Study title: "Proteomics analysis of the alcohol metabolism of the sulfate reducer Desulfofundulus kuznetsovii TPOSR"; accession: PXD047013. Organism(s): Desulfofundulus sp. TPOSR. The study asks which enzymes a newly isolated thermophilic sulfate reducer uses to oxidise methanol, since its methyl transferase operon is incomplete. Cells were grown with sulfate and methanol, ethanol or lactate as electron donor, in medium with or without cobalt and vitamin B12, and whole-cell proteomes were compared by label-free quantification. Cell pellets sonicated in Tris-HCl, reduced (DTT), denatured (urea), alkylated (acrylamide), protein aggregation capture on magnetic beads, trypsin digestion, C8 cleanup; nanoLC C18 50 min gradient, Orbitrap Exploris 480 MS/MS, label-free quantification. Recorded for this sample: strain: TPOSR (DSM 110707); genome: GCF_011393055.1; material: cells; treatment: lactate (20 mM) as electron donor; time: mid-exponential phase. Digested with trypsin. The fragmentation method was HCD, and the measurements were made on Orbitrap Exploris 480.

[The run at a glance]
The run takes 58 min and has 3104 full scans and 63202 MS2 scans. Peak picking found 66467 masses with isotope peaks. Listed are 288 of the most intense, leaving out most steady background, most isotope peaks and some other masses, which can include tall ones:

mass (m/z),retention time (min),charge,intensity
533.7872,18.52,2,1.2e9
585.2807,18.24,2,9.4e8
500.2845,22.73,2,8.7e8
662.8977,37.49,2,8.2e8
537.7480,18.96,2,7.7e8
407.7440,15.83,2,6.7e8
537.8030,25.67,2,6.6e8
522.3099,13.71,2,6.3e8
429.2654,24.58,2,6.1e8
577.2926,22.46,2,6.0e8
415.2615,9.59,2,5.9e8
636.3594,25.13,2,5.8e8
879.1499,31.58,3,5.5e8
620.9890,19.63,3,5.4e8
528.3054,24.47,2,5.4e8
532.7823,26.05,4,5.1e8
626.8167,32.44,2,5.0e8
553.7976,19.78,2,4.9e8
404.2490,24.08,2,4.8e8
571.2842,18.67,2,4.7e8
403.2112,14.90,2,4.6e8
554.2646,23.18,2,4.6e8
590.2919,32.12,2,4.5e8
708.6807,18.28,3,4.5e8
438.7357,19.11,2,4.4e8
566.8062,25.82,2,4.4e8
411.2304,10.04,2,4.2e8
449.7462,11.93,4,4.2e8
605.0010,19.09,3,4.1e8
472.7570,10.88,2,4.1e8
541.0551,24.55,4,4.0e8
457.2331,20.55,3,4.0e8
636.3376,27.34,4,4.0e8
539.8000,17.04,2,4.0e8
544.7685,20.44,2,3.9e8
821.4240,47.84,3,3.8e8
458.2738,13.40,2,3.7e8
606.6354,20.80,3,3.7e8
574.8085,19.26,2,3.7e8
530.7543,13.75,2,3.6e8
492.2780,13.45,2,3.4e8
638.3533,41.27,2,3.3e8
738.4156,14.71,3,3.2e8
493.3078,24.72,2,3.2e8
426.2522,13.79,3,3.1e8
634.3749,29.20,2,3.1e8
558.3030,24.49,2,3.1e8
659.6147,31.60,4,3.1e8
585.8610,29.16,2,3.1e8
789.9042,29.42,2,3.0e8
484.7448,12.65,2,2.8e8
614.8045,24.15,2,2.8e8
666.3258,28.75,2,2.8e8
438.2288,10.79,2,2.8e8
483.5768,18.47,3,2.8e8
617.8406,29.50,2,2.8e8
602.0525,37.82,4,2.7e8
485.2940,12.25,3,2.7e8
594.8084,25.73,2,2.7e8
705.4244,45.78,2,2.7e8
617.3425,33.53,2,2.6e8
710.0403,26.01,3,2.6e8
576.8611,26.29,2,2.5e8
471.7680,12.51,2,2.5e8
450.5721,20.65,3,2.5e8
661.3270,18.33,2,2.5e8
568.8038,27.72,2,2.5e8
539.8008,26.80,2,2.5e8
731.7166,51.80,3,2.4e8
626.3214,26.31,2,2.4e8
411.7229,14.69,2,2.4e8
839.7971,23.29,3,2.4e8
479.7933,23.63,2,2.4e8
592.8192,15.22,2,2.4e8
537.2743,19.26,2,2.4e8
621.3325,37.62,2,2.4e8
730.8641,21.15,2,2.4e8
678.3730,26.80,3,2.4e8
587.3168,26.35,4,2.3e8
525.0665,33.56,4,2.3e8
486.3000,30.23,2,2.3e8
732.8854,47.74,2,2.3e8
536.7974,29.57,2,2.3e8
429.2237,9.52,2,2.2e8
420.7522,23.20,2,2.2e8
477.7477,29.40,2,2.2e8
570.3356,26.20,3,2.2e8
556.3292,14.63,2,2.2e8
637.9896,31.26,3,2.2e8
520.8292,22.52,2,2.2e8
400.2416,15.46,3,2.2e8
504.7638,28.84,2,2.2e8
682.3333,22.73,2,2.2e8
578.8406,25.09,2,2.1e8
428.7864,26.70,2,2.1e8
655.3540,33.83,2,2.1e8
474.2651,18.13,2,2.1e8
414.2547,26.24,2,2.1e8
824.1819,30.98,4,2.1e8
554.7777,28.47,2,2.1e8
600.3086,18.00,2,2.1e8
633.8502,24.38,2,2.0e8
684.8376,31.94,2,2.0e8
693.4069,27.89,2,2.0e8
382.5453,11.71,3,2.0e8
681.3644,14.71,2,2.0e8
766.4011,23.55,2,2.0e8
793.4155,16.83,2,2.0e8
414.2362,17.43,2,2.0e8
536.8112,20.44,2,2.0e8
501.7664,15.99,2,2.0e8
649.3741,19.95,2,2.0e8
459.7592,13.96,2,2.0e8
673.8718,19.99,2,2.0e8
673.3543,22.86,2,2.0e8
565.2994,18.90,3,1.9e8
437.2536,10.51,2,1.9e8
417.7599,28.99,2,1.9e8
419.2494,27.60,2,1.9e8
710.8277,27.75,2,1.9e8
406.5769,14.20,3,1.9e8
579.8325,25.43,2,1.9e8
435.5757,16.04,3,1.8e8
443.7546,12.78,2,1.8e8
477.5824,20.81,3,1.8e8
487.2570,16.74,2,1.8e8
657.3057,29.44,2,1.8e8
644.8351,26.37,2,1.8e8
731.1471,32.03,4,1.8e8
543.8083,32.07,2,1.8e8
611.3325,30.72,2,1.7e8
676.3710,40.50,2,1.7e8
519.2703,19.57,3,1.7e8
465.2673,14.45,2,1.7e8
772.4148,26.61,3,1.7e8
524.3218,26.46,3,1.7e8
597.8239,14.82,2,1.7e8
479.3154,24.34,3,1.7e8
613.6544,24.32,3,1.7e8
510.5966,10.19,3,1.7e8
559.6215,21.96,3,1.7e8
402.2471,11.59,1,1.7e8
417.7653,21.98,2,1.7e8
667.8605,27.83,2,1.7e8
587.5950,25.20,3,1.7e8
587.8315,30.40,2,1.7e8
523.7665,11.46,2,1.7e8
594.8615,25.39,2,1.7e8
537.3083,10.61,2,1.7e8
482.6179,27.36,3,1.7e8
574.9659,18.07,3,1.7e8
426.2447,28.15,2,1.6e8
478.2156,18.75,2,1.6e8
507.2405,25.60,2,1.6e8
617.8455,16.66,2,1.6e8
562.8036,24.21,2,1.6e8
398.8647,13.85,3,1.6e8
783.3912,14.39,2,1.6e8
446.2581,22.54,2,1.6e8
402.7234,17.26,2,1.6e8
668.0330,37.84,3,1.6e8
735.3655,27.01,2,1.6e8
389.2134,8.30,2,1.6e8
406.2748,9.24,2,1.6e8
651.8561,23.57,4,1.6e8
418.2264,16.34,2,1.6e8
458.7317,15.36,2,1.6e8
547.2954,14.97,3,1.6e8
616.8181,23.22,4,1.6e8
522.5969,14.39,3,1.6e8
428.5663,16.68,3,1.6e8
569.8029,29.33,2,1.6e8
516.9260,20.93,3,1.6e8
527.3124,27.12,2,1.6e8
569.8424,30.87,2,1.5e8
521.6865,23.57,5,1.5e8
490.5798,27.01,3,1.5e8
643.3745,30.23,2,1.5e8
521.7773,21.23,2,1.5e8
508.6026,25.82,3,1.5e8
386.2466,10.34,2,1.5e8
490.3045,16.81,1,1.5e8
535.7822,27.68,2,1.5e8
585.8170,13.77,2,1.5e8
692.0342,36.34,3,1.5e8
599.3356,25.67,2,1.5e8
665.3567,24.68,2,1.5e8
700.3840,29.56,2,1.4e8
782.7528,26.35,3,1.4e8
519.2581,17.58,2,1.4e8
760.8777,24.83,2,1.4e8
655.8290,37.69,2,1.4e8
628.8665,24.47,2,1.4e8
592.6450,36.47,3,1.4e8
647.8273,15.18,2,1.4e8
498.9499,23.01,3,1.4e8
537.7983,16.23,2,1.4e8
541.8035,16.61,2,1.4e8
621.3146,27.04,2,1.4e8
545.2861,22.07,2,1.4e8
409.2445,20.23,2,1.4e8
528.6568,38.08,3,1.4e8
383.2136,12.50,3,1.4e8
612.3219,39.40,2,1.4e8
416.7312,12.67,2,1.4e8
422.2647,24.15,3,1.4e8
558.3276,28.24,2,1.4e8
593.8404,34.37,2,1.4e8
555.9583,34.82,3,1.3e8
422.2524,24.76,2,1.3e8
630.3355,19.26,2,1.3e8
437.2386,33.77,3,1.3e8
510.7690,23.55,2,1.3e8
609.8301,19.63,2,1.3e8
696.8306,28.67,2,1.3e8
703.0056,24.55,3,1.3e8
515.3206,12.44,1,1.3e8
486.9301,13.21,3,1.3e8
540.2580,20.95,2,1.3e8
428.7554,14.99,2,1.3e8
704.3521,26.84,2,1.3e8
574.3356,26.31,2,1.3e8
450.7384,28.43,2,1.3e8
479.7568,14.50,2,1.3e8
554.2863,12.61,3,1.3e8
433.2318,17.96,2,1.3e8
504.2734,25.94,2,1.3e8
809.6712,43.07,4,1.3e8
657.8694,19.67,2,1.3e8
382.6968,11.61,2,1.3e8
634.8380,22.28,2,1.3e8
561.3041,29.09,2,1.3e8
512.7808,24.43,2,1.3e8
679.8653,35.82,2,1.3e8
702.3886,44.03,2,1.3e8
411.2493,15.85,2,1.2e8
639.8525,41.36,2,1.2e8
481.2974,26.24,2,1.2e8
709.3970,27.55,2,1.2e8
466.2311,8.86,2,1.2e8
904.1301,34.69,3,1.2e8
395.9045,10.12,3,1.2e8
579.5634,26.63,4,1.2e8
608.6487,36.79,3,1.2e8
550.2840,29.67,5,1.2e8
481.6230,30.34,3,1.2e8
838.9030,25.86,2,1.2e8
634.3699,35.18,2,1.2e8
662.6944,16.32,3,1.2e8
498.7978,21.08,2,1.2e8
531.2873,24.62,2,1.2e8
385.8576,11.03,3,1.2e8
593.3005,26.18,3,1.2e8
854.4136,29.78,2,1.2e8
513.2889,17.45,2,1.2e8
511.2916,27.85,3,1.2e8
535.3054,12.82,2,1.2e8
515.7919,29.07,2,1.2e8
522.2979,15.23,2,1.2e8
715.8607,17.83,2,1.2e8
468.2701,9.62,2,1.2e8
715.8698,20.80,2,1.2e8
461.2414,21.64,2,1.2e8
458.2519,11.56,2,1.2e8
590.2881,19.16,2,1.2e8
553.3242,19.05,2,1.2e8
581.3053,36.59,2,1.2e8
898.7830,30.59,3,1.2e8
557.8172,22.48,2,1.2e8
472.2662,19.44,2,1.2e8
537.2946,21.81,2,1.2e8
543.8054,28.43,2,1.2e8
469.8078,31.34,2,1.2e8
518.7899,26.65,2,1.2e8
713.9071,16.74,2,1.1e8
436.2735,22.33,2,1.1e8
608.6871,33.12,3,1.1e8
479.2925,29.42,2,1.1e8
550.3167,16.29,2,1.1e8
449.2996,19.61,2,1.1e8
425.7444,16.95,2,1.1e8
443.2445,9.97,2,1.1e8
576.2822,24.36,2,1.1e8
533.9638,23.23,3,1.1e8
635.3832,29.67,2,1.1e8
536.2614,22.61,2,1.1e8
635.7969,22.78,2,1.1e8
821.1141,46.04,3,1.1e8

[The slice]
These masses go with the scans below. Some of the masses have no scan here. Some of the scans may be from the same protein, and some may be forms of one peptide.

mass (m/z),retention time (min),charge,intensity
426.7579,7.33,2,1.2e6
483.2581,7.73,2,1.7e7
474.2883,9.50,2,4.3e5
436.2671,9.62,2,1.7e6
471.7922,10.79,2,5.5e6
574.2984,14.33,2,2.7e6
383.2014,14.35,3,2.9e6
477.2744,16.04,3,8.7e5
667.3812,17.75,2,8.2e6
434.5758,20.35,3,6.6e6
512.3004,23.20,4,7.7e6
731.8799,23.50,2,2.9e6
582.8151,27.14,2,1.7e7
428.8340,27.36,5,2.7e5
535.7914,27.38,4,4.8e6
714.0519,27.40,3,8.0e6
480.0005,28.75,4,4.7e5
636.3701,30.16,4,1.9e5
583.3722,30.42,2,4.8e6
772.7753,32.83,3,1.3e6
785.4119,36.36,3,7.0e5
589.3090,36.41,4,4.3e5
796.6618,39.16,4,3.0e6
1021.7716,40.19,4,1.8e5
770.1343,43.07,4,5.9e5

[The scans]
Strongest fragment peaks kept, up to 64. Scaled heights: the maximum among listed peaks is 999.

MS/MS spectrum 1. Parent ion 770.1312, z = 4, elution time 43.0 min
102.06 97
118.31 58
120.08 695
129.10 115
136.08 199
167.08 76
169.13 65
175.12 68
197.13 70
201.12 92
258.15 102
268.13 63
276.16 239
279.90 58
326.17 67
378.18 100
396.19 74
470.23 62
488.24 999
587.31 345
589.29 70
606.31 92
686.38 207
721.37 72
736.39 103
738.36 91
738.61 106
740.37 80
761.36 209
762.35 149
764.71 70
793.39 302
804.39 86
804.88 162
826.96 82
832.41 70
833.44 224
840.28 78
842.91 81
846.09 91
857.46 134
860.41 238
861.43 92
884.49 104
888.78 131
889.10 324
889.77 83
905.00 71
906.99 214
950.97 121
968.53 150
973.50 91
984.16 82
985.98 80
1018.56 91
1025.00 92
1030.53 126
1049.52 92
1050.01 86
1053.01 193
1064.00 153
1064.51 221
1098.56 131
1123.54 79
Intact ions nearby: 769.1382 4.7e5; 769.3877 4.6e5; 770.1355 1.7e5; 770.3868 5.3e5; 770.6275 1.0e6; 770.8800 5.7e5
Marked peaks: 488.24: y4 | 120.08: Imm-F | 587.31: y5 | 793.39: y14(2+) | 276.16: y2 | 860.41: b9 | 833.44: y7 | 761.36: b8 | 686.38: y6 | 1053.01: y19(2+) | 888.78: y24(3+) | 1030.53: b11 | 950.97: y17(2+) | 129.10: y1-18 | 258.15: y2-18 | 102.06: Imm-E | 973.50: b10 | 396.19: b5-18 | 197.13: internal-PV | 326.17: internal-EVP | 169.13: internal-PV-28 | 470.23: y4-18
Leading candidate: AGPSTPVEVLGFSEVPHAGDQFFVVPDEK, carrying a sodium ion in place of a proton (+21.982 Da) at an undetermined site (confidence 0.40)
Protein: Translation initiation factor IF-2 (infB, A0A1M6B4N7, Desulfofundulus thermosubterraneus), if the peptide is right

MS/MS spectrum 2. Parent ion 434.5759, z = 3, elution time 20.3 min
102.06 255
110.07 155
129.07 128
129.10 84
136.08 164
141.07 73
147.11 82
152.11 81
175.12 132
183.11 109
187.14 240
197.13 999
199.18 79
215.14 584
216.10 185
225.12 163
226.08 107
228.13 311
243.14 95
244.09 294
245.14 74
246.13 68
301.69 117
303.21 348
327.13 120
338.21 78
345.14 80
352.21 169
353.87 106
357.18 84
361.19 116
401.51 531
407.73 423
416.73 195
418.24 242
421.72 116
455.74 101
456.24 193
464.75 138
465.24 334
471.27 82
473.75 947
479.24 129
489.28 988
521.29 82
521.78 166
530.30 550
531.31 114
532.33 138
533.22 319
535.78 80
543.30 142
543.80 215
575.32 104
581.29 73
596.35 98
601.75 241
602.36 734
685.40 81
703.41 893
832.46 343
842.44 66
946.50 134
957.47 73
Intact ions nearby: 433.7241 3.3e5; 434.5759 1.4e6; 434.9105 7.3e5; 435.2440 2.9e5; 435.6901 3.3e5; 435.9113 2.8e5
Marked peaks: 489.28: y4 | 473.75: y8(2+) | 703.41: y6 | 602.36: y5 | 215.14: a2 | 530.30: y9(2+) | 407.73: y7-18(2+) | 303.21: y2 | 832.46: y7 | 465.24: y8-17(2+) | 228.13: internal-LN | 244.09: internal-NE | 102.06: a1 | 418.24: y3 | 416.73: y7(2+) | 216.10: internal-NE-28 | 352.21: y6(2+) | 521.78: y9-17(2+) | 225.12: b2-18 | 464.75: y8-18(2+) | 946.50: y8 | 327.13: internal-NET-18 | 301.69: y5(2+) | 226.08: internal-NE-18 | 353.87: y9(3+) | 243.14: b2 | 357.18: internal-LNE | 129.10: y1-18 | 147.11: y1 | 471.27: y4-18 | 521.29: y9-18(2+) | 152.11: y2(2+) | 685.40: y6-18 | 345.14: internal-NET | 338.21: b3-18 | 245.14: y4(2+) | 581.29: b5-18
Leading candidate: ELLNETLADRK (confidence 0.99)
Protein: Translation initiation factor IF-2 (infB, A0A1M6B4N7, Desulfofundulus thermosubterraneus)

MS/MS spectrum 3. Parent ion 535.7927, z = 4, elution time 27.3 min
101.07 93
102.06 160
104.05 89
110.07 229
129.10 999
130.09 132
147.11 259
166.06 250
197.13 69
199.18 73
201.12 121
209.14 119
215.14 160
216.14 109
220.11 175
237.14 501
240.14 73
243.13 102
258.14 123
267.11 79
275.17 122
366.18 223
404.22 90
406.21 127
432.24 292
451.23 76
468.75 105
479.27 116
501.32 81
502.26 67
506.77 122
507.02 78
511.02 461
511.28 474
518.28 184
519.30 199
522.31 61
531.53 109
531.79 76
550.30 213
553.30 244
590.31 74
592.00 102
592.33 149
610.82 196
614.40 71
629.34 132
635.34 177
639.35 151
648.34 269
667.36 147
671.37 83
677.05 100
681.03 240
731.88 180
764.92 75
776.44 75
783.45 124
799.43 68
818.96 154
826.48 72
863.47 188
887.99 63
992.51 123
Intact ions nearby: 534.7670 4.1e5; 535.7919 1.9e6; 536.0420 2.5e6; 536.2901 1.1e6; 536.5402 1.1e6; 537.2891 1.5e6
Marked peaks: 129.10: y1-18 | 237.14: b2 | 511.28: y17(4+) M+1 | 511.02: y17(4+) | 432.24: y7(2+) | 648.34: y5 | 147.11: y1 | 553.30: y9(2+) | 681.03: y17(3+) | 110.07: Imm-H | 366.18: b3 | 550.30: b5 | 519.30: y4 | 610.82: y10(2+) | 863.47: y7 | 518.28: b9(2+) | 731.88: y12(2+) | 635.34: y16(3+) | 215.14: internal-EL-28 | 102.06: Imm-E | 639.35: b11(2+) | 592.33: y15(3+) | 667.36: y11(2+) | 130.09: y1-17 | 406.21: y3 | 992.51: y8 | 258.14: y2-17 | 275.17: y2 | 209.14: a2 | 479.27: b4 | 216.14: internal-SK | 531.53: precursor-17(4+) | 243.13: internal-EL | 101.07: Imm-Q | 404.22: b7(2+) | 104.05: Imm-M | 267.11: internal-HE | 451.23: internal-HELA | 531.79: precursor-17(4+) M+1 | 776.44: y6 | 240.14: b4(2+) | 887.99: y15(2+) | 522.31: a5
Leading candidate: VHELAKELDIESKELMQK (confidence 0.99)
Protein: Translation initiation factor IF-2 (infB, A0A1M6B4N7, Desulfofundulus thermosubterraneus)

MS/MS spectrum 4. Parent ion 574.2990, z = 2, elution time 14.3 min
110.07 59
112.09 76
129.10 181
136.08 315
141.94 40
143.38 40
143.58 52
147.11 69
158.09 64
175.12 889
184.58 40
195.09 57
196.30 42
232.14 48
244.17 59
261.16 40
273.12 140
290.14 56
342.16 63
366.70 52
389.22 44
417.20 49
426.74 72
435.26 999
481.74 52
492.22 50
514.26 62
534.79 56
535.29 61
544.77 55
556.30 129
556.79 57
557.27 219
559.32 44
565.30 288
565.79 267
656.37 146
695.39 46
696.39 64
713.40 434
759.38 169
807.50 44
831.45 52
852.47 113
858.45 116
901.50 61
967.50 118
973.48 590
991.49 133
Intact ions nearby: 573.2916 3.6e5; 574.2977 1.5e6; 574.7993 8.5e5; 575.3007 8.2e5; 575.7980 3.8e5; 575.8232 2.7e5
Marked peaks: 435.26: y8(2+) | 175.12: y1 | 973.48: b9 | 713.40: y7 | 136.08: Imm-Y | 565.30: precursor-18(2+) | 565.79: precursor-17(2+) | 759.38: b7 | 656.37: y6 | 273.12: y2-17 | 967.50: y9-17 | 858.45: b8 | 852.47: y8-17 | 112.09: Imm-R-17 | 426.74: y8-17(2+) | 158.09: y1-17 | 290.14: y2 | 492.22: b4 | 695.39: y7-18 | 559.32: y5 | 389.22: y3
Leading candidate: YDRGPGLVDR (confidence 0.99)
Protein: Translation initiation factor IF-2 (infB, A0A1M6B4N7, Desulfofundulus thermosubterraneus)

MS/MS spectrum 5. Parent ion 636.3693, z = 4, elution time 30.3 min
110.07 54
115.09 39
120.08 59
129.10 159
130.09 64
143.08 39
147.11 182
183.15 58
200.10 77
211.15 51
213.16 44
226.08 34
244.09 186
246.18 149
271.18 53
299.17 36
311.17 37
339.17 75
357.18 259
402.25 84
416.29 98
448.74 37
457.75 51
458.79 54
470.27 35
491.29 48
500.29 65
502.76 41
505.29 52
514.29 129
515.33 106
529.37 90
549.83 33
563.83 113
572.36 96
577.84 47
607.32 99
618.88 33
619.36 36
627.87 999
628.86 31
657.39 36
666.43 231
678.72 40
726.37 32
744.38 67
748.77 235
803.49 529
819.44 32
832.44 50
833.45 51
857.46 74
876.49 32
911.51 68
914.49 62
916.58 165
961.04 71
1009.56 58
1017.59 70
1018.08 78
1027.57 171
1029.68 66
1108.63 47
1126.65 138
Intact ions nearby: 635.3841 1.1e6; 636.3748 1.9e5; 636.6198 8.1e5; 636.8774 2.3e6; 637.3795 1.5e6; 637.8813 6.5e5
Marked peaks: 748.77: y20(3+) | 147.11: y1 | 129.10: y1-18 | 246.18: y2 | 200.10: b3 | 961.04: y17(2+) | 911.51: y16(2+) | 130.09: y1-17 | 271.18: a4 | 678.72: y18(3+) | 115.09: a2 | 143.08: b2 | 448.74: y8-18(2+) | 299.17: b4 | 819.44: y14(2+)
Leading candidate: AAGVPIIVAINKIDRPDANPDRVK (confidence 0.90)
Protein: Translation initiation factor IF-2 (infB, A0A1M6B4N7, Desulfofundulus thermosubterraneus)

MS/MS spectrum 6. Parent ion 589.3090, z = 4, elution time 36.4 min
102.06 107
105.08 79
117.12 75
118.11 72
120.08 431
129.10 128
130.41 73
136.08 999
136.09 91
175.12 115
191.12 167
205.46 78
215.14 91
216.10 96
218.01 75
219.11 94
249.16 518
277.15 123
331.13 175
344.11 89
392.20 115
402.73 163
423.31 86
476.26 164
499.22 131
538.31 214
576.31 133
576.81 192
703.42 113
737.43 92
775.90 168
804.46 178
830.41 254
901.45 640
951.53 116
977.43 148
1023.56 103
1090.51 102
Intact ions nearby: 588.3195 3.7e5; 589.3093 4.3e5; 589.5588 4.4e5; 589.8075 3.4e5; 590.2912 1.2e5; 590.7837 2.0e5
Marked peaks: 136.08: Imm-Y | 120.08: Imm-F | 804.46: y7 | 476.26: y8(2+) | 402.73: y7(2+) | 977.43: b8 | 576.31: y10(2+) | 951.53: y8 | 175.12: y1 | 703.42: y6 | 102.06: Imm-E | 1090.51: b9
Leading candidate: YNEIREGDIIEAFTTEAVKR (confidence 0.90)
Protein: Translation initiation factor IF-2 (infB, A0A1M6B4N7, Desulfofundulus thermosubterraneus)

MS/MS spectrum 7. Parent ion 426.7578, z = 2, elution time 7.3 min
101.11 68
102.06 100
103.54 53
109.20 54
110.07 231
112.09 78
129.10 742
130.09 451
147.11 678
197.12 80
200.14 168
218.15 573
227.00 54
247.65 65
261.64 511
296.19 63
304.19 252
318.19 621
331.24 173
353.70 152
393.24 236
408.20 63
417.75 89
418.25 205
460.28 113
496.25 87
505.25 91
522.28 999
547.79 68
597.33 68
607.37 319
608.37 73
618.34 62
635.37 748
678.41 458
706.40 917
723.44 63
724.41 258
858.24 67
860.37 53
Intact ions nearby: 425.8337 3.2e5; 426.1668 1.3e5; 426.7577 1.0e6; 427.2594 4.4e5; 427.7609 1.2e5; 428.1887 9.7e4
Marked peaks: 522.28: b4 | 706.40: b6 | 635.37: b5 | 129.10: y1-18 | 147.11: y1 | 318.19: b5(2+) | 218.15: y2 | 261.64: b4(2+) | 678.41: a6 | 130.09: y1-17 | 607.37: a5 | 393.24: b3 | 110.07: Imm-H | 418.25: precursor-17(2+) | 331.24: y3 | 200.14: y2-18 | 353.70: b6(2+) | 460.28: y4 | 102.06: Imm-E | 505.25: b4-17 | 417.75: precursor-18(2+) | 112.09: Imm-R-17 | 101.11: Imm-K | 597.33: y5 | 618.34: b5-17
Leading candidate: RVHELAK (confidence 0.99)
Protein: Translation initiation factor IF-2 (infB, A0A1M6B4N7, Desulfofundulus thermosubterraneus)

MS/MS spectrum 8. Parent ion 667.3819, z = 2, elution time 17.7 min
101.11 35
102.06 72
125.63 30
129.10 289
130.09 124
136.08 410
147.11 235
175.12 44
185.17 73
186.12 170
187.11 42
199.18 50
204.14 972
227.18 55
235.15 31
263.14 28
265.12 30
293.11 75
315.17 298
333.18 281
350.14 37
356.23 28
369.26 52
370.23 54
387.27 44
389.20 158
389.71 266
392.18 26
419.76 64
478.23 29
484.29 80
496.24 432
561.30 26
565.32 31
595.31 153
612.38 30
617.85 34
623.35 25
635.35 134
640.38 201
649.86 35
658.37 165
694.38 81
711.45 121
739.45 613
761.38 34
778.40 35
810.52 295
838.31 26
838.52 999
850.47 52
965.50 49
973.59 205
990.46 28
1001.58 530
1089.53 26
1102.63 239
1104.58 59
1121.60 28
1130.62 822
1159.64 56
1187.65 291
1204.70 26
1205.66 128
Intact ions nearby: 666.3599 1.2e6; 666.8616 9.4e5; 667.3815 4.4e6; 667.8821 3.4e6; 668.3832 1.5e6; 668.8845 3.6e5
Marked peaks: 838.52: b8 | 204.14: y2 | 1130.62: b10 | 739.45: b7 | 1001.58: b9 | 496.24: y4 | 136.08: Imm-Y | 315.17: y3-18 | 810.52: a8 | 1187.65: b11 | 129.10: y1-18 | 333.18: y3 | 1102.63: a10 | 147.11: y1 | 973.59: a9 | 640.38: b6 | 186.12: y2-18 | 658.37: precursor-18(2+) | 595.31: y5 | 130.09: y1-17 | 711.45: a7 | 694.38: y6 | 484.29: b4 | 293.11: internal-YE | 185.17: a2 | 102.06: Imm-E | 419.76: b8(2+) | 1104.58: y10-17 | 370.23: b7(2+) | 850.47: y8 | 369.26: b3 | 965.50: y9 | 187.11: y2-17 | 350.14: internal-YEG | 101.11: Imm-K | 617.85: y11(2+) | 235.15: internal-VY-28 | 612.38: a6 | 265.12: internal-YE-28 | 478.23: y4-18 | 1121.60: y10 | 263.14: internal-VY | 561.30: y10(2+) | 392.18: internal-VYE | 623.35: b6-17
Leading candidate: VIRDGVVVYEGK (confidence 0.99)
Protein: Translation initiation factor IF-2 (infB, A0A1M6B4N7, Desulfofundulus thermosubterraneus)

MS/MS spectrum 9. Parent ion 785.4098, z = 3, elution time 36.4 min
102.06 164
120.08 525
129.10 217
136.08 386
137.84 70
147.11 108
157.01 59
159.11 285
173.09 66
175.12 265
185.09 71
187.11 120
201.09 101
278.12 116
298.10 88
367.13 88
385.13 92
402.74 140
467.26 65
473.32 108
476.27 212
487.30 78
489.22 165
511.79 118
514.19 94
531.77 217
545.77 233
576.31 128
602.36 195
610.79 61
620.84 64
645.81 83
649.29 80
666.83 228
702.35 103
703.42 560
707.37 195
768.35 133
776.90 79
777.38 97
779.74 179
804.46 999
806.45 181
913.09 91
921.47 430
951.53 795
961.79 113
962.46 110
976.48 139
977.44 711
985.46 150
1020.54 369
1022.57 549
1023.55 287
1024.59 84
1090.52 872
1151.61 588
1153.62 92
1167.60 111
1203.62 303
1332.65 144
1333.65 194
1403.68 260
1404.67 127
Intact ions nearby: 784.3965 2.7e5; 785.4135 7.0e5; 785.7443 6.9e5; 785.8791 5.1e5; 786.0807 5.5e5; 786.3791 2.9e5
Same neutral mass as scan 6, at another charge and at about the same time. Recurring here: that scan's b9, y1, y6, y7, y7(2+), y8, y8(2+) and y10(2+).
Marked peaks: 804.46: y7 | 1090.52: b9 | 951.53: y8 | 977.44: b8 | 1151.61: y10 | 703.42: y6 | 1022.57: y9 | 120.08: Imm-F | 136.08: Imm-Y | 1203.62: b10 | 175.12: y1 | 1403.68: b12 | 545.77: b9(2+) | 666.83: b11(2+) | 476.27: y8(2+) | 602.36: y5 | 1333.65: b11 M+1 | 779.74: precursor-17(3+) | 489.22: b8(2+) | 102.06: Imm-E | 1332.65: b11 | 402.74: y7(2+) | 576.31: y10(2+) | 511.79: y9(2+) | 278.12: b2 | 473.32: y4 | 702.35: b12(2+) | 201.09: internal-EA | 173.09: internal-EA-28 | 467.26: y8-18(2+)
Leading candidate: YNEIREGDIIEAFTTEAVKR (confidence 0.99)
Protein: Translation initiation factor IF-2 (infB, A0A1M6B4N7, Desulfofundulus thermosubterraneus)

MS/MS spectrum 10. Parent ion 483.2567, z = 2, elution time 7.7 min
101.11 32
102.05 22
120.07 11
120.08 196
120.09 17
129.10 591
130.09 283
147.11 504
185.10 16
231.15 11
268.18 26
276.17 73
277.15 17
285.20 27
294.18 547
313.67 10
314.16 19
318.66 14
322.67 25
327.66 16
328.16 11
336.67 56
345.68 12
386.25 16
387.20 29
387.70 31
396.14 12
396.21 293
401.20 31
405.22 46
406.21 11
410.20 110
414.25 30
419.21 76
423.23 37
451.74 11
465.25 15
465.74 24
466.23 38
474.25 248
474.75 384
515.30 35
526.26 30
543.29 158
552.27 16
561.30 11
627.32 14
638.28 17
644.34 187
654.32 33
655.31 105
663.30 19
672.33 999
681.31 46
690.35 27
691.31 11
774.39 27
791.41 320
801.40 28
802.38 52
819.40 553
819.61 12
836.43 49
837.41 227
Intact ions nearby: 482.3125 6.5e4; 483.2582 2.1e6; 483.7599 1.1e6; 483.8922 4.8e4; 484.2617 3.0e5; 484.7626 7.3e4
Marked peaks: 672.33: b5 | 129.10: y1-18 | 819.40: b6 | 294.18: y2 | 147.11: y1 | 474.75: precursor-17(2+) | 791.41: a6 | 130.09: y1-17 | 474.25: precursor-18(2+) | 837.41: y6 | 120.08: Imm-F | 644.34: a5 | 543.29: b4 | 410.20: b6(2+) | 655.31: b5-17 | 419.21: y6(2+) | 276.17: y2-18 | 336.67: b5(2+) | 802.38: b6-17 | 681.31: y5 | 405.22: y3-18 | 423.23: y3 | 515.30: a4 | 654.32: b5-18 | 101.11: a1 | 401.20: b6-18(2+) | 414.25: b3 | 526.26: b4-17 | 801.40: b6-18 | 285.20: b2 | 268.18: b2-17 | 102.05: Imm-E | 663.30: y5-18 | 277.15: y2-17 | 386.25: a3 | 327.66: b5-18(2+) | 552.27: y4 | 328.16: b5-17(2+)
Leading candidate: KREEEFK (confidence 0.99)
Protein: Translation initiation factor IF-2 (infB, A0A1M6B4N7, Desulfofundulus thermosubterraneus)

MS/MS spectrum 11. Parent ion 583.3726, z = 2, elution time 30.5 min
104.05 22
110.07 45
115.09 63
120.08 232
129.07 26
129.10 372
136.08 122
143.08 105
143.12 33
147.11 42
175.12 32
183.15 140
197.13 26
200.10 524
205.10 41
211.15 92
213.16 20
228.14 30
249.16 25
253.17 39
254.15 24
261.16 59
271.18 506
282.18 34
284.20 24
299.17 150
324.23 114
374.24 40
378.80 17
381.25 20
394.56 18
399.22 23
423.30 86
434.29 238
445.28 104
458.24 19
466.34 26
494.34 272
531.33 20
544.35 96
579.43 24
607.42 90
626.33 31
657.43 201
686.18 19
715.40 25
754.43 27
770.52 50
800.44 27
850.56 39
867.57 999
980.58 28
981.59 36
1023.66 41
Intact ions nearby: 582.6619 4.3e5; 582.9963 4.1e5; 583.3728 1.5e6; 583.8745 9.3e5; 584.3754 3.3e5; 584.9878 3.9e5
Relative to scan 5, this peptide measures about 1376.72 Da lighter. The peaks in common include scan 5's b2, b3, b4 and y1.
Marked peaks: 867.57: y8 | 200.10: b3 | 271.18: a4 | 129.10: y1-18 | 494.34: internal-PIIVA | 434.29: y8(2+) | 657.43: y6 | 299.17: b4 | 183.15: internal-PI-28 | 324.23: internal-PII | 143.08: b2 | 445.28: y4 | 544.35: y5 | 211.15: internal-PI | 607.42: internal-PIIVAI | 423.30: internal-VPII | 115.09: a2 | 261.16: y2 | 770.52: y7 | 147.11: y1 | 1023.66: y10 | 374.24: y3 | 228.14: internal-IN | 129.07: internal-AG | 197.13: internal-VP | 254.15: internal-GVP | 284.20: internal-IVA | 213.16: internal-IV
Leading candidate: AAGVPIIVAINK (confidence 0.99)
Protein: Translation initiation factor IF-2 (infB, A0A1M6B4N7, Desulfofundulus thermosubterraneus)

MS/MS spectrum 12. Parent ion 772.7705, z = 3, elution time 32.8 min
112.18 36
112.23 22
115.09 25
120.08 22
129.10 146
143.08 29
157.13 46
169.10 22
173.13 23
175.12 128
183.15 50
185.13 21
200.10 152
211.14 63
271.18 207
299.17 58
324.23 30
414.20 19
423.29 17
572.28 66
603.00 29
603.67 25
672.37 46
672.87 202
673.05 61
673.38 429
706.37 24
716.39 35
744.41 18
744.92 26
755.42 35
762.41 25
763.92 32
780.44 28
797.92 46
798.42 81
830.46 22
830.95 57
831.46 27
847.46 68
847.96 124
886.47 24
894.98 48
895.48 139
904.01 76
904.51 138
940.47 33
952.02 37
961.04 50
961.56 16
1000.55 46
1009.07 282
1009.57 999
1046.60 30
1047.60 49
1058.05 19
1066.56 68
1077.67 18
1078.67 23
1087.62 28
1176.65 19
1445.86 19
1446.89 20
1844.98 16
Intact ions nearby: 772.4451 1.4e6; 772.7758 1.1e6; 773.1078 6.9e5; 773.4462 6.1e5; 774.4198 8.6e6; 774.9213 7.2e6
Marked peaks: 1009.57: y18(2+) M+1 | 1009.07: y18(2+) | 271.18: a4 | 200.10: b3 | 895.48: y16-17(2+) | 904.51: y16(2+) M+1 | 175.12: y1 | 847.96: y15(2+) M+1 | 798.42: y14(2+) M+1 | 904.01: y16(2+) | 847.46: y15(2+) | 572.28: y5 | 299.17: b4 | 1000.55: y18-17(2+) | 797.92: y14(2+) | 952.02: y17-17(2+) | 940.47: y8 | 324.23: internal-PII | 143.08: b2 | 115.09: a2 | 762.41: y13(2+)
Leading candidate: AAGVPIIVAINKIDRPDANPDR as its M+1 isotope (confidence 0.85) / AAGVPIIVAIN[Deamidated]KIDRPDANPDR (confidence 0.05)
Deamidation and a 13C precursor both add about 1 Da.
Protein: Translation initiation factor IF-2 (infB, A0A1M6B4N7, Desulfofundulus thermosubterraneus)

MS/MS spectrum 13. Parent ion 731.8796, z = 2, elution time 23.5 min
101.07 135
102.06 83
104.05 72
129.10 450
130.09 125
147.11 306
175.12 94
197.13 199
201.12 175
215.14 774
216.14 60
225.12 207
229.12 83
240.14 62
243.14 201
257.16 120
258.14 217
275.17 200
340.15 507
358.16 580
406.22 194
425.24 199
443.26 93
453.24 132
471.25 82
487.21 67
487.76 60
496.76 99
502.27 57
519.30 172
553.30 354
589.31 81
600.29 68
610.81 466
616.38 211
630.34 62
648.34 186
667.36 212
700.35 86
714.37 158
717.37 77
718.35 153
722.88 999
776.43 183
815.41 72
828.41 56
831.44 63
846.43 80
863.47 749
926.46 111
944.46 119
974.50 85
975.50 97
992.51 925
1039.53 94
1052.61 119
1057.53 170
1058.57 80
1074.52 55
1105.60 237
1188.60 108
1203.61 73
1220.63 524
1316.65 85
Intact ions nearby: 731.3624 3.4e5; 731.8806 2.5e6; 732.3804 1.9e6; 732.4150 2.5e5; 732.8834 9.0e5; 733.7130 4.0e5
Relative to scan 3, the neutral mass is about 677.40 Da lighter. The peaks in common include scan 3's y4, y5, y6, y7, y8, y9(2+), y10(2+) and y11(2+).
Marked peaks: 722.88: precursor-18(2+) | 992.51: y8 | 215.14: a2 | 863.47: y7 | 358.16: b3 | 1220.63: y10 | 340.15: b3-18 | 610.81: y10(2+) | 129.10: y1-18 | 553.30: y9(2+) | 147.11: y1 | 1105.60: y9 | 258.14: y2-17 | 667.36: y11(2+) | 225.12: b2-18 | 243.14: b2 | 275.17: y2 | 406.22: y3 | 648.34: y5 | 776.43: y6 | 201.12: internal-LD-28 | 519.30: y4 | 101.07: Imm-Q | 453.24: b4-18 | 130.09: y1-17 | 257.16: y2-18 | 944.46: b8 | 926.46: b8-18 | 496.76: y8(2+) | 975.50: y8-18 M+1 | 1039.53: b9-18 | 443.26: a4 | 1316.65: b11 | 974.50: y8-18 | 102.06: a1 | 229.12: internal-LD | 471.25: b4 | 104.05: Imm-M | 815.41: b7 | 600.29: b5 | 630.34: y5-18 | 216.14: a2 M+1 | 502.27: y4-17
Leading candidate: ELDIESKELMQK (confidence 0.99)
Protein: Translation initiation factor IF-2 (infB, A0A1M6B4N7, Desulfofundulus thermosubterraneus)

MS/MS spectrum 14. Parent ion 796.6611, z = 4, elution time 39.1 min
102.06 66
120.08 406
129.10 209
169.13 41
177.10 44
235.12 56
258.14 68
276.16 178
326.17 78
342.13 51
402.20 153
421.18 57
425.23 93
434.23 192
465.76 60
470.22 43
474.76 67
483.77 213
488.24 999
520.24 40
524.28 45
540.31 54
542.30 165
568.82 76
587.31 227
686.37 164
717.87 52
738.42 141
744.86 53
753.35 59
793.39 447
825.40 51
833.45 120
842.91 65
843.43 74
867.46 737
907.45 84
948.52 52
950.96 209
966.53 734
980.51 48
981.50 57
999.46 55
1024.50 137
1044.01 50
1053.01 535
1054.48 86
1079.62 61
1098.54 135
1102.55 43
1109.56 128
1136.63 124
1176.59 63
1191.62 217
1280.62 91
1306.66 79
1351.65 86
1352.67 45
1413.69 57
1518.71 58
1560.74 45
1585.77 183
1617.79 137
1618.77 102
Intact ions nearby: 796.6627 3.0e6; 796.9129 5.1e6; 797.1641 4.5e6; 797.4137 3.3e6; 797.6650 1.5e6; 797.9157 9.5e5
Marked peaks: 488.24: y4 | 867.46: b9 | 966.53: b10 | 1053.01: y19(2+) | 793.39: y14(2+) | 120.08: Imm-F | 587.31: y5 | 483.77: b10(2+) | 129.10: y1-18 | 950.96: y17(2+) | 434.23: b9(2+) | 1585.77: y14 | 276.16: y2 | 542.30: b6 | 686.37: y6 | 738.42: b8 | 1024.50: y18(2+) | 1136.63: b12 | 833.45: y7 | 1280.62: y11 | 907.45: y16(2+) | 326.17: internal-PVE | 568.82: b12(2+) | 258.14: y2-18 | 474.76: b10-18(2+) | 102.06: Imm-E | 1079.62: b11 | 421.18: internal-GFSE | 235.12: internal-PH | 540.31: b11(2+) | 744.86: y13(2+) | 948.52: b10-18 | 342.13: internal-PDE | 1044.01: y19-18(2+) | 980.51: y8 | 524.28: b6-18 | 470.22: y4-18 | 1102.55: b22(2+)
Leading candidate: KAGPSTPVEVLGFSEVPHAGDQFFVVPDEK (confidence 0.99)
Protein: Translation initiation factor IF-2 (infB, A0A1M6B4N7, Desulfofundulus thermosubterraneus)

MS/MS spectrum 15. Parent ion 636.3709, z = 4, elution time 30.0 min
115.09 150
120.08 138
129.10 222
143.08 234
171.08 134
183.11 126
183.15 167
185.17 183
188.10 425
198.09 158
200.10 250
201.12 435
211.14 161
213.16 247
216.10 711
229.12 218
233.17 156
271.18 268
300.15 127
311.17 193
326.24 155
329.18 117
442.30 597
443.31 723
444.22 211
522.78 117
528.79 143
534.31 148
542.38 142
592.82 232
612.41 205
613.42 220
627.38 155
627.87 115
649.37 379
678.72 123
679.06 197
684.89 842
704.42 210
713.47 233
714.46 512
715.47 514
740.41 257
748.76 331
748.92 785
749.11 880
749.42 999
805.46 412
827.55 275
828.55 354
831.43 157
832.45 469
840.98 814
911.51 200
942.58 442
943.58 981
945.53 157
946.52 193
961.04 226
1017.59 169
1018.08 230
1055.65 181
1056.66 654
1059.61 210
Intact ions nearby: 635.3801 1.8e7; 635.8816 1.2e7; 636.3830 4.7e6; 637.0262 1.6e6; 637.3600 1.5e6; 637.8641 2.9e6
Same precursor as scan 5 and at about the same time. Shared peaks include that scan's b2, b3, y16(2+), y17(2+), y18(3+) and y20(3+).
Marked peaks: 748.76: y20(3+) | 200.10: b3 | 143.08: b2 | 961.04: y17(2+) | 129.10: y1-18 | 911.51: y16(2+) | 679.06: y18(3+) M+1 | 1017.59: y18(2+) | 115.09: a2 | 678.72: y18(3+)
Leading candidate: AAGVPIIVAINKIDRPDANPDRVK (confidence 0.90)
Protein: Translation initiation factor IF-2 (infB, A0A1M6B4N7, Desulfofundulus thermosubterraneus)

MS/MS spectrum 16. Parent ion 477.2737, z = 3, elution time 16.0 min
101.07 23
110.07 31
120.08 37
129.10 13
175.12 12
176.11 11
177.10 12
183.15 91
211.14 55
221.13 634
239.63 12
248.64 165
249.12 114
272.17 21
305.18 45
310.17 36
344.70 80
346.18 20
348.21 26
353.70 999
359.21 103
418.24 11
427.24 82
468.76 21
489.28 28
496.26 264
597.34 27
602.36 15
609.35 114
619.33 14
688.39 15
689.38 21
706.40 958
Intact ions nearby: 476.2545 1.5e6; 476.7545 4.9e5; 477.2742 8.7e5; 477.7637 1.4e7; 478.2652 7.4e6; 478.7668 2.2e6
Relative to scan 2, the neutral mass is about 128.09 Da heavier. Recurring here: scan 2's y3, y4 and y5.
Marked peaks: 489.28: y4 | 602.36: y5 | 129.10: y1-18 | 418.24: y3
Leading candidate: KELLNETLADRK (confidence 0.90)
Protein: Translation initiation factor IF-2 (infB, A0A1M6B4N7, Desulfofundulus thermosubterraneus)
Further peaks fit a co-eluting peptide: TFPLHSPR/2 at m/z 477.76, with 175.12: y1 | 249.12: b2 | 272.17: y2 | 346.18: b3 | 359.21: y3 | 496.26: y4 | 609.35: y5 | 706.40: y6

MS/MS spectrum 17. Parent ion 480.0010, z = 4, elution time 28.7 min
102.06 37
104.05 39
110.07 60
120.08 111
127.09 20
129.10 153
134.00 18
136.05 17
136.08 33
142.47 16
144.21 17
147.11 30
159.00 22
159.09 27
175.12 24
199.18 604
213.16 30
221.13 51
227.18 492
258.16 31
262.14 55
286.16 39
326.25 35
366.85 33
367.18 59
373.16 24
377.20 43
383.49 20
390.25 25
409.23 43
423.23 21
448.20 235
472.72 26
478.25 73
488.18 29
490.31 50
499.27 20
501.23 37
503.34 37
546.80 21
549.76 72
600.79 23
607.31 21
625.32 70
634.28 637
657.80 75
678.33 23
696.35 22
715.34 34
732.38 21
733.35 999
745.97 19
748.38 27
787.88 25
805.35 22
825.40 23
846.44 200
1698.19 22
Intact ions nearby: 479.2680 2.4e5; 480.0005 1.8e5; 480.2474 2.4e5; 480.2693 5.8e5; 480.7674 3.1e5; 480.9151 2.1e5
Marked peaks: 120.08: Imm-F | 657.80: y12(2+) | 478.25: y4 | 549.76: y10(2+) | 625.32: y5 | 110.07: Imm-H | 490.31: b4 | 377.20: y3 | 104.05: Imm-M | 501.23: y9(2+) | 366.85: y10(3+) | 472.72: y8(2+) | 787.88: y14(2+) | 175.12: y1 | 678.33: y6-18 | 696.35: y6 | 546.80: b10-18(2+) | 607.31: y5-18
Leading candidate: KITFLDTPGHE[Dehydrated]AFTAMR (confidence 0.30)
Protein: Translation initiation factor IF-2 (infB, A0A1M6B4N7, Desulfofundulus thermosubterraneus), if the peptide is right

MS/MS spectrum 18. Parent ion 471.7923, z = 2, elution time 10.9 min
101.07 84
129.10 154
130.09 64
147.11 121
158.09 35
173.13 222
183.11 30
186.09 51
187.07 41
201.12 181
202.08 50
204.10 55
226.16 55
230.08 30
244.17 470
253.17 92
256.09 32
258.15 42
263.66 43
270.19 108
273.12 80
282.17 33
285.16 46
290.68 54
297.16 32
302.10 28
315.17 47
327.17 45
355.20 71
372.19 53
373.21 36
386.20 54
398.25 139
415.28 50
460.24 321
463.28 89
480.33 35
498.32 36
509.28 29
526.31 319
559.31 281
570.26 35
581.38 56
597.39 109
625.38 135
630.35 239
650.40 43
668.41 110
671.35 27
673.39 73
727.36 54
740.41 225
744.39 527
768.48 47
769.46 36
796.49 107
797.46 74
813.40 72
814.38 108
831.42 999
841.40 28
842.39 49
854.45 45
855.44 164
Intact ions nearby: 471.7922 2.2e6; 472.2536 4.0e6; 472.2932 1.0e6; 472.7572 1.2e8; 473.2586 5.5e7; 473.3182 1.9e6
Marked peaks: 559.31: y5-17 | 129.10: y1-18 | 147.11: y1 | 668.41: b6 | 270.19: b2 | 253.17: b2-17 | 463.28: precursor-17(2+) | 101.07: Imm-Q | 673.39: y6 | 130.09: y1-17 | 581.38: b5 | 650.40: b6-18 | 258.15: y2-17 | 480.33: b4
Leading candidate: LRPLTSQK (confidence 0.95)
Protein: Translation initiation factor IF-2 (infB, A0A1M6B4N7, Desulfofundulus thermosubterraneus)
Further peaks fit a co-eluting peptide: ISNAVSEPK/2 at m/z 472.76, with 201.12: b2 | 244.17: y2 | 315.17: b3 | 373.21: y3 | 386.20: b4 | 460.24: y4 | 630.35: y6 | 744.39: y7 | 831.42: y8

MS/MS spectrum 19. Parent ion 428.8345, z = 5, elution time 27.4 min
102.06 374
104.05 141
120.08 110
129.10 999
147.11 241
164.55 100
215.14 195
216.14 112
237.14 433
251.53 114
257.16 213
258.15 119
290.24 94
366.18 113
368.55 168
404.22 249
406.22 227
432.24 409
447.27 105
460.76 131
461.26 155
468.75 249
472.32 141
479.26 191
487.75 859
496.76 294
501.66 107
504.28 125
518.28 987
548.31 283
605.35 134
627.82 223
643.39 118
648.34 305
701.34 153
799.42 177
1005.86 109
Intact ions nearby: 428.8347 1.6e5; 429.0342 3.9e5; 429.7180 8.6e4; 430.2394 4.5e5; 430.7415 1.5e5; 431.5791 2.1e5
The same neutral mass as scan 3, in a different charge state and at about the same time. The peaks in common include scan 3's b2, b3, b7(2+), b9(2+), y1, y3, y5 and y7(2+).
Marked peaks: 129.10: y1-18 | 518.28: b9(2+) | 487.75: y8-18(2+) | 237.14: b2 | 432.24: y7(2+) | 102.06: Imm-E | 648.34: y5 | 496.76: y8(2+) | 404.22: b7(2+) | 147.11: y1 | 406.22: y3 | 257.16: y2-18 | 104.05: Imm-M | 460.76: b8(2+) | 258.15: y2-17 | 366.18: b3 | 216.14: internal-SK
Leading candidate: VHELAKELDIESKELMQK (confidence 0.99)
Protein: Translation initiation factor IF-2 (infB, A0A1M6B4N7, Desulfofundulus thermosubterraneus)

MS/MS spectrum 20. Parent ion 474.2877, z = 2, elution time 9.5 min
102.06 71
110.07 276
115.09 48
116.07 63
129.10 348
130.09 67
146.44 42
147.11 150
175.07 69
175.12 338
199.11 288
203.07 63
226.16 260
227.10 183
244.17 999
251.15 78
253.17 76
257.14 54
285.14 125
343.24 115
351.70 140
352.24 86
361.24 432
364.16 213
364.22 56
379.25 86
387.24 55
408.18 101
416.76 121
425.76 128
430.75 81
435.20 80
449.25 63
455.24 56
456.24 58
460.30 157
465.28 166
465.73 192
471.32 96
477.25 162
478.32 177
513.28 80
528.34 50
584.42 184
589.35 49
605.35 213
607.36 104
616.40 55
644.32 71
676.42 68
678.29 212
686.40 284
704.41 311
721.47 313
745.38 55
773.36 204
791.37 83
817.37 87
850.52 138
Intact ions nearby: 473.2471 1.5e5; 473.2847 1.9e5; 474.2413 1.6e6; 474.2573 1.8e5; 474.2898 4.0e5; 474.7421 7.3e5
Marked peaks: 244.17: y2 | 361.24: y6(2+) | 129.10: y1-18 | 721.47: y6 | 704.41: b6 | 199.11: a2 | 686.40: b6-18 | 110.07: Imm-H | 226.16: y2-18 | 605.35: b5 | 364.16: b3 | 584.42: y5 | 227.10: b2 | 478.32: internal-HLKV | 465.28: precursor-18(2+) | 477.25: b4 | 147.11: y1 | 850.52: y7 | 425.76: y7(2+) | 416.76: y7-18(2+) | 343.24: y3 | 379.25: internal-HLK | 251.15: internal-HL | 102.06: Imm-E | 130.09: y1-17 | 449.25: a4
Leading candidate: PEHLKVPK (confidence 0.99)
Protein: Translation initiation factor IF-2 (infB, A0A1M6B4N7, Desulfofundulus thermosubterraneus)

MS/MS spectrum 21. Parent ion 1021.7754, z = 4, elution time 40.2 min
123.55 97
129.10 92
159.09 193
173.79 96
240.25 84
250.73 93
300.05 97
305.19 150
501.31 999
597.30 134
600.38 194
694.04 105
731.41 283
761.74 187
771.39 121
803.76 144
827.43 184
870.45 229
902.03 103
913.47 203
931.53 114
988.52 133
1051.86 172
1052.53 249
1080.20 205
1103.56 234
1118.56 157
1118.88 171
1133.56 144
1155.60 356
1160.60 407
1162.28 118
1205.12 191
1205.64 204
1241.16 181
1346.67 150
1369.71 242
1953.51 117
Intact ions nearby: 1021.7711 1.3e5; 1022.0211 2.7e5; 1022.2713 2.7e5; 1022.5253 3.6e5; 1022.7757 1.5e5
Marked peaks: 501.31: y5 | 1160.60: y12 | 1155.60: b20(2+) | 731.41: y7 | 1369.71: b24(2+) | 1103.56: y11 | 870.45: b23(3+) | 913.47: b24(3+) | 600.38: y6 | 159.09: Imm-W | 1205.12: b21(2+) | 827.43: b22(3+) | 1051.86: b28(3+) | 1118.56: b30(3+) | 305.19: y3 | 1346.67: y13 | 803.76: b21(3+) | 597.30: b5 | 931.53: y9 | 129.10: y1-18
Leading candidate: IDRPDANPDRVKQQLTEYGLVAEEWGGDTVMVPVSAK (confidence 0.90)
Protein: Translation initiation factor IF-2 (infB, A0A1M6B4N7, Desulfofundulus thermosubterraneus)

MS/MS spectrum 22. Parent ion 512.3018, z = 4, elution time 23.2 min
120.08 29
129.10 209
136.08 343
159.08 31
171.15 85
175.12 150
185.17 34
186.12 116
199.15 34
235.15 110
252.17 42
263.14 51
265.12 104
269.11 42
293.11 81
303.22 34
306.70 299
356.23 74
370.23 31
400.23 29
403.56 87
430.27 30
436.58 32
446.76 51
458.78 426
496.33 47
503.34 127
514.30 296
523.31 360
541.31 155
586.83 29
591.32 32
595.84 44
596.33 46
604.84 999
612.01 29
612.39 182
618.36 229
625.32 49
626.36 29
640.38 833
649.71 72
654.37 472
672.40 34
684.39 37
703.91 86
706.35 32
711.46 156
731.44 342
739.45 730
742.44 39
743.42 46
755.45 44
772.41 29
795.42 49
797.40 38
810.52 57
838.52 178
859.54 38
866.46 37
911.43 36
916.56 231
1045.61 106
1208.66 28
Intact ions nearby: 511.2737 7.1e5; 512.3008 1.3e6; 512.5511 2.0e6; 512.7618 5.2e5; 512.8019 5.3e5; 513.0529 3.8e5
Relative to scan 8, the neutral mass is about 712.43 Da heavier. Shared peaks include scan 8's b6, b7, b7(2+) and b8. Moved by the same mass: that scan's y1 to 859.54 (y7 here), y2 to 916.56 (y8 here), y3 to 1045.61 (y9 here), y4 to 1208.66 (y10 here).
Marked peaks: 604.84: y10(2+) | 640.38: b6 | 739.45: b7 | 654.37: y11(2+) | 458.78: y8(2+) | 523.31: y9(2+) | 136.08: Imm-Y | 731.44: y6 | 514.30: y9-18(2+) | 916.56: y8 | 618.36: y5 | 612.39: a6 | 838.52: b8 | 711.46: a7 | 541.31: b5 | 175.12: y1 | 503.34: y4 | 186.12: internal-GK | 235.15: internal-VY-28 | 1045.61: y9 | 265.12: internal-YE-28 | 403.56: y10(3+) | 703.91: y12(2+) | 171.15: internal-VV-28 | 293.11: internal-YE | 649.71: y17(3+) | 263.14: internal-VY | 596.33: y10-17(2+) | 595.84: y10-18(2+) | 252.17: y4(2+) | 859.54: y7 | 185.17: a2 | 303.22: y2 | 199.15: internal-VV | 436.58: y11(3+) | 370.23: b7(2+) | 430.27: y7(2+) | 612.01: y16(3+) | 1208.66: y10
Leading candidate: VIRDGVVVYEGKLDSLKR (confidence 0.99)
Protein: Translation initiation factor IF-2 (infB, A0A1M6B4N7, Desulfofundulus thermosubterraneus)

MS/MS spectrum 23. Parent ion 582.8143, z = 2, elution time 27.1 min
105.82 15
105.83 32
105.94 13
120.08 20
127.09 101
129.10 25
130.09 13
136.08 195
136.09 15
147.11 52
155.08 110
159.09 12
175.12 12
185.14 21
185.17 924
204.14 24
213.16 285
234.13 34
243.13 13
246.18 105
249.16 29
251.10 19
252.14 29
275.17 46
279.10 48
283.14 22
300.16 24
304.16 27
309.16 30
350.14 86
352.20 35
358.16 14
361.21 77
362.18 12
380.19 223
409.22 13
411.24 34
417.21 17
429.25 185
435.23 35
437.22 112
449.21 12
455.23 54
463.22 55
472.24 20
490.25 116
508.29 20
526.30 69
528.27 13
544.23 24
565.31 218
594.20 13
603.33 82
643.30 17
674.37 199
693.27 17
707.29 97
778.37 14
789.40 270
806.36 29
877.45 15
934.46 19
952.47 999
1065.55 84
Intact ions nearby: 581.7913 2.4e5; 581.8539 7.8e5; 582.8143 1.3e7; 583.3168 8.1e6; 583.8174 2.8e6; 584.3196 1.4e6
Marked peaks: 952.47: y8 | 185.17: a2 | 213.16: b2 | 789.40: y7 | 674.37: y6 | 136.08: Imm-Y | 490.25: y4 | 246.18: y2 | 350.14: internal-YDA | 1065.55: y9 | 603.33: y5 | 361.21: y3 | 463.22: internal-IYDA | 147.11: y1 | 279.10: internal-YD | 129.10: y1-18 | 300.16: internal-DAI | 472.24: y4-18 | 251.10: internal-YD-28 | 934.46: y8-18 | 358.16: internal-IED | 130.09: y1-17 | 243.13: internal-IE
Leading candidate: VIYDAIEDVK (confidence 0.99)
Protein: Translation initiation factor IF-2 (infB, A0A1M6B4N7, Desulfofundulus thermosubterraneus)

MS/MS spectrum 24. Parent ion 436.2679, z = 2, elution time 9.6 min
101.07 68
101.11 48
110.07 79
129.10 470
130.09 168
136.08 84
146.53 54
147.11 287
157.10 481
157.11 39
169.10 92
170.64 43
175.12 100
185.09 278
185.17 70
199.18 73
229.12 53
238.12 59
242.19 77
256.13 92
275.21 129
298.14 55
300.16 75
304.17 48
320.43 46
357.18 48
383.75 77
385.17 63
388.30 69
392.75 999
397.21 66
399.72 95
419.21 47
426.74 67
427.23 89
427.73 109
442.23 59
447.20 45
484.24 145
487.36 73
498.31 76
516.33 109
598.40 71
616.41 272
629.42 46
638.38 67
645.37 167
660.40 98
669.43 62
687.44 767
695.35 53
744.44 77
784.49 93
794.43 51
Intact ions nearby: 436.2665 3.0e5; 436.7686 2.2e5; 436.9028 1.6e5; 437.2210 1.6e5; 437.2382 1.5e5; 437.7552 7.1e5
Marked peaks: 392.75: y7(2+) | 687.44: y6 | 157.10: a2 | 129.10: y1-18 | 147.11: y1 | 185.09: b2 | 616.41: y5 | 130.09: y1-17 | 484.24: b5 | 275.21: y2 | 784.49: y7 | 169.10: internal-PA | 256.13: b3 | 242.19: internal-IK | 383.75: y7-18(2+) | 300.16: internal-AEV | 487.36: y4 | 598.40: y5-18 | 397.21: internal-PAEV | 385.17: b4 | 669.43: y6-18 | 238.12: b3-18 | 298.14: internal-PAE | 229.12: internal-EV | 357.18: a4 | 101.11: Imm-K
Leading candidate: SPAEVIKK (confidence 0.99)
Protein: Translation initiation factor IF-2 (infB, A0A1M6B4N7, Desulfofundulus thermosubterraneus)

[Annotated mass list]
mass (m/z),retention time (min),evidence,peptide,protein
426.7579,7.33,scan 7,RVHELAK,infB
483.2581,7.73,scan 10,KREEEFK,infB
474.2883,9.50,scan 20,PEHLKVPK,infB
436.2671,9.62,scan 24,SPAEVIKK,infB
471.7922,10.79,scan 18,LRPLTSQK,infB
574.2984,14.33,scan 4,YDRGPGLVDR,infB
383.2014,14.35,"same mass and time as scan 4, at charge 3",YDRGPGLVDR,infB
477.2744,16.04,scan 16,KELLNETLADRK,infB
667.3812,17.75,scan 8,VIRDGVVVYEGK,infB
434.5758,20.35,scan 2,ELLNETLADRK,infB
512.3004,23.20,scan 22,VIRDGVVVYEGKLDSLKR,infB
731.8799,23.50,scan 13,ELDIESKELMQK,infB
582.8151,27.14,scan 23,VIYDAIEDVK,infB
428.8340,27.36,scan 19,VHELAKELDIESKELMQK,infB
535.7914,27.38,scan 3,VHELAKELDIESKELMQK,infB
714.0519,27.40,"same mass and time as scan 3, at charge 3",VHELAKELDIESKELMQK,infB
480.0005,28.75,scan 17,KITFLDTPGHE[Dehydrated]AFTAMR (only a guess),"infB, if the peptide is right"
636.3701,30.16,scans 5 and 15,AAGVPIIVAINKIDRPDANPDRVK,infB
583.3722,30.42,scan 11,AAGVPIIVAINK,infB
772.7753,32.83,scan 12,AAGVPIIVAINKIDRPDANPDR as its M+1 isotope,infB
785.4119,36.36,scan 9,YNEIREGDIIEAFTTEAVKR,infB
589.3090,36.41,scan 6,YNEIREGDIIEAFTTEAVKR,infB
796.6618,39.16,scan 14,KAGPSTPVEVLGFSEVPHAGDQFFVVPDEK,infB
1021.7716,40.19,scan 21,IDRPDANPDRVKQQLTEYGLVAEEWGGDTVMVPVSAK,infB
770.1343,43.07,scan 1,AGPSTPVEVLGFSEVPHAGDQFFVVPDEK with a sodium ion in place of a proton (+21.982 Da) (unlocalised) (only a guess),"infB, if the peptide is right"

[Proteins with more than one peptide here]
- Scans 2, 3, 4, 5, 6, 7, 8, 9, 10, 11, 12, 13, 14, 15, 16, 18, 19, 20, 21, 22, 23 and 24: 19 peptides of Translation initiation factor IF-2 (infB, A0A1M6B4N7, Desulfofundulus thermosubterraneus). These scans cover residues 5-23, 105-114, 189-196, 231-250, 287-294, 448-496, 579-608, 621-627, 731-740, 791-808 and 829-848 of its 851 residues. Scans 1 and 17 may belong here too.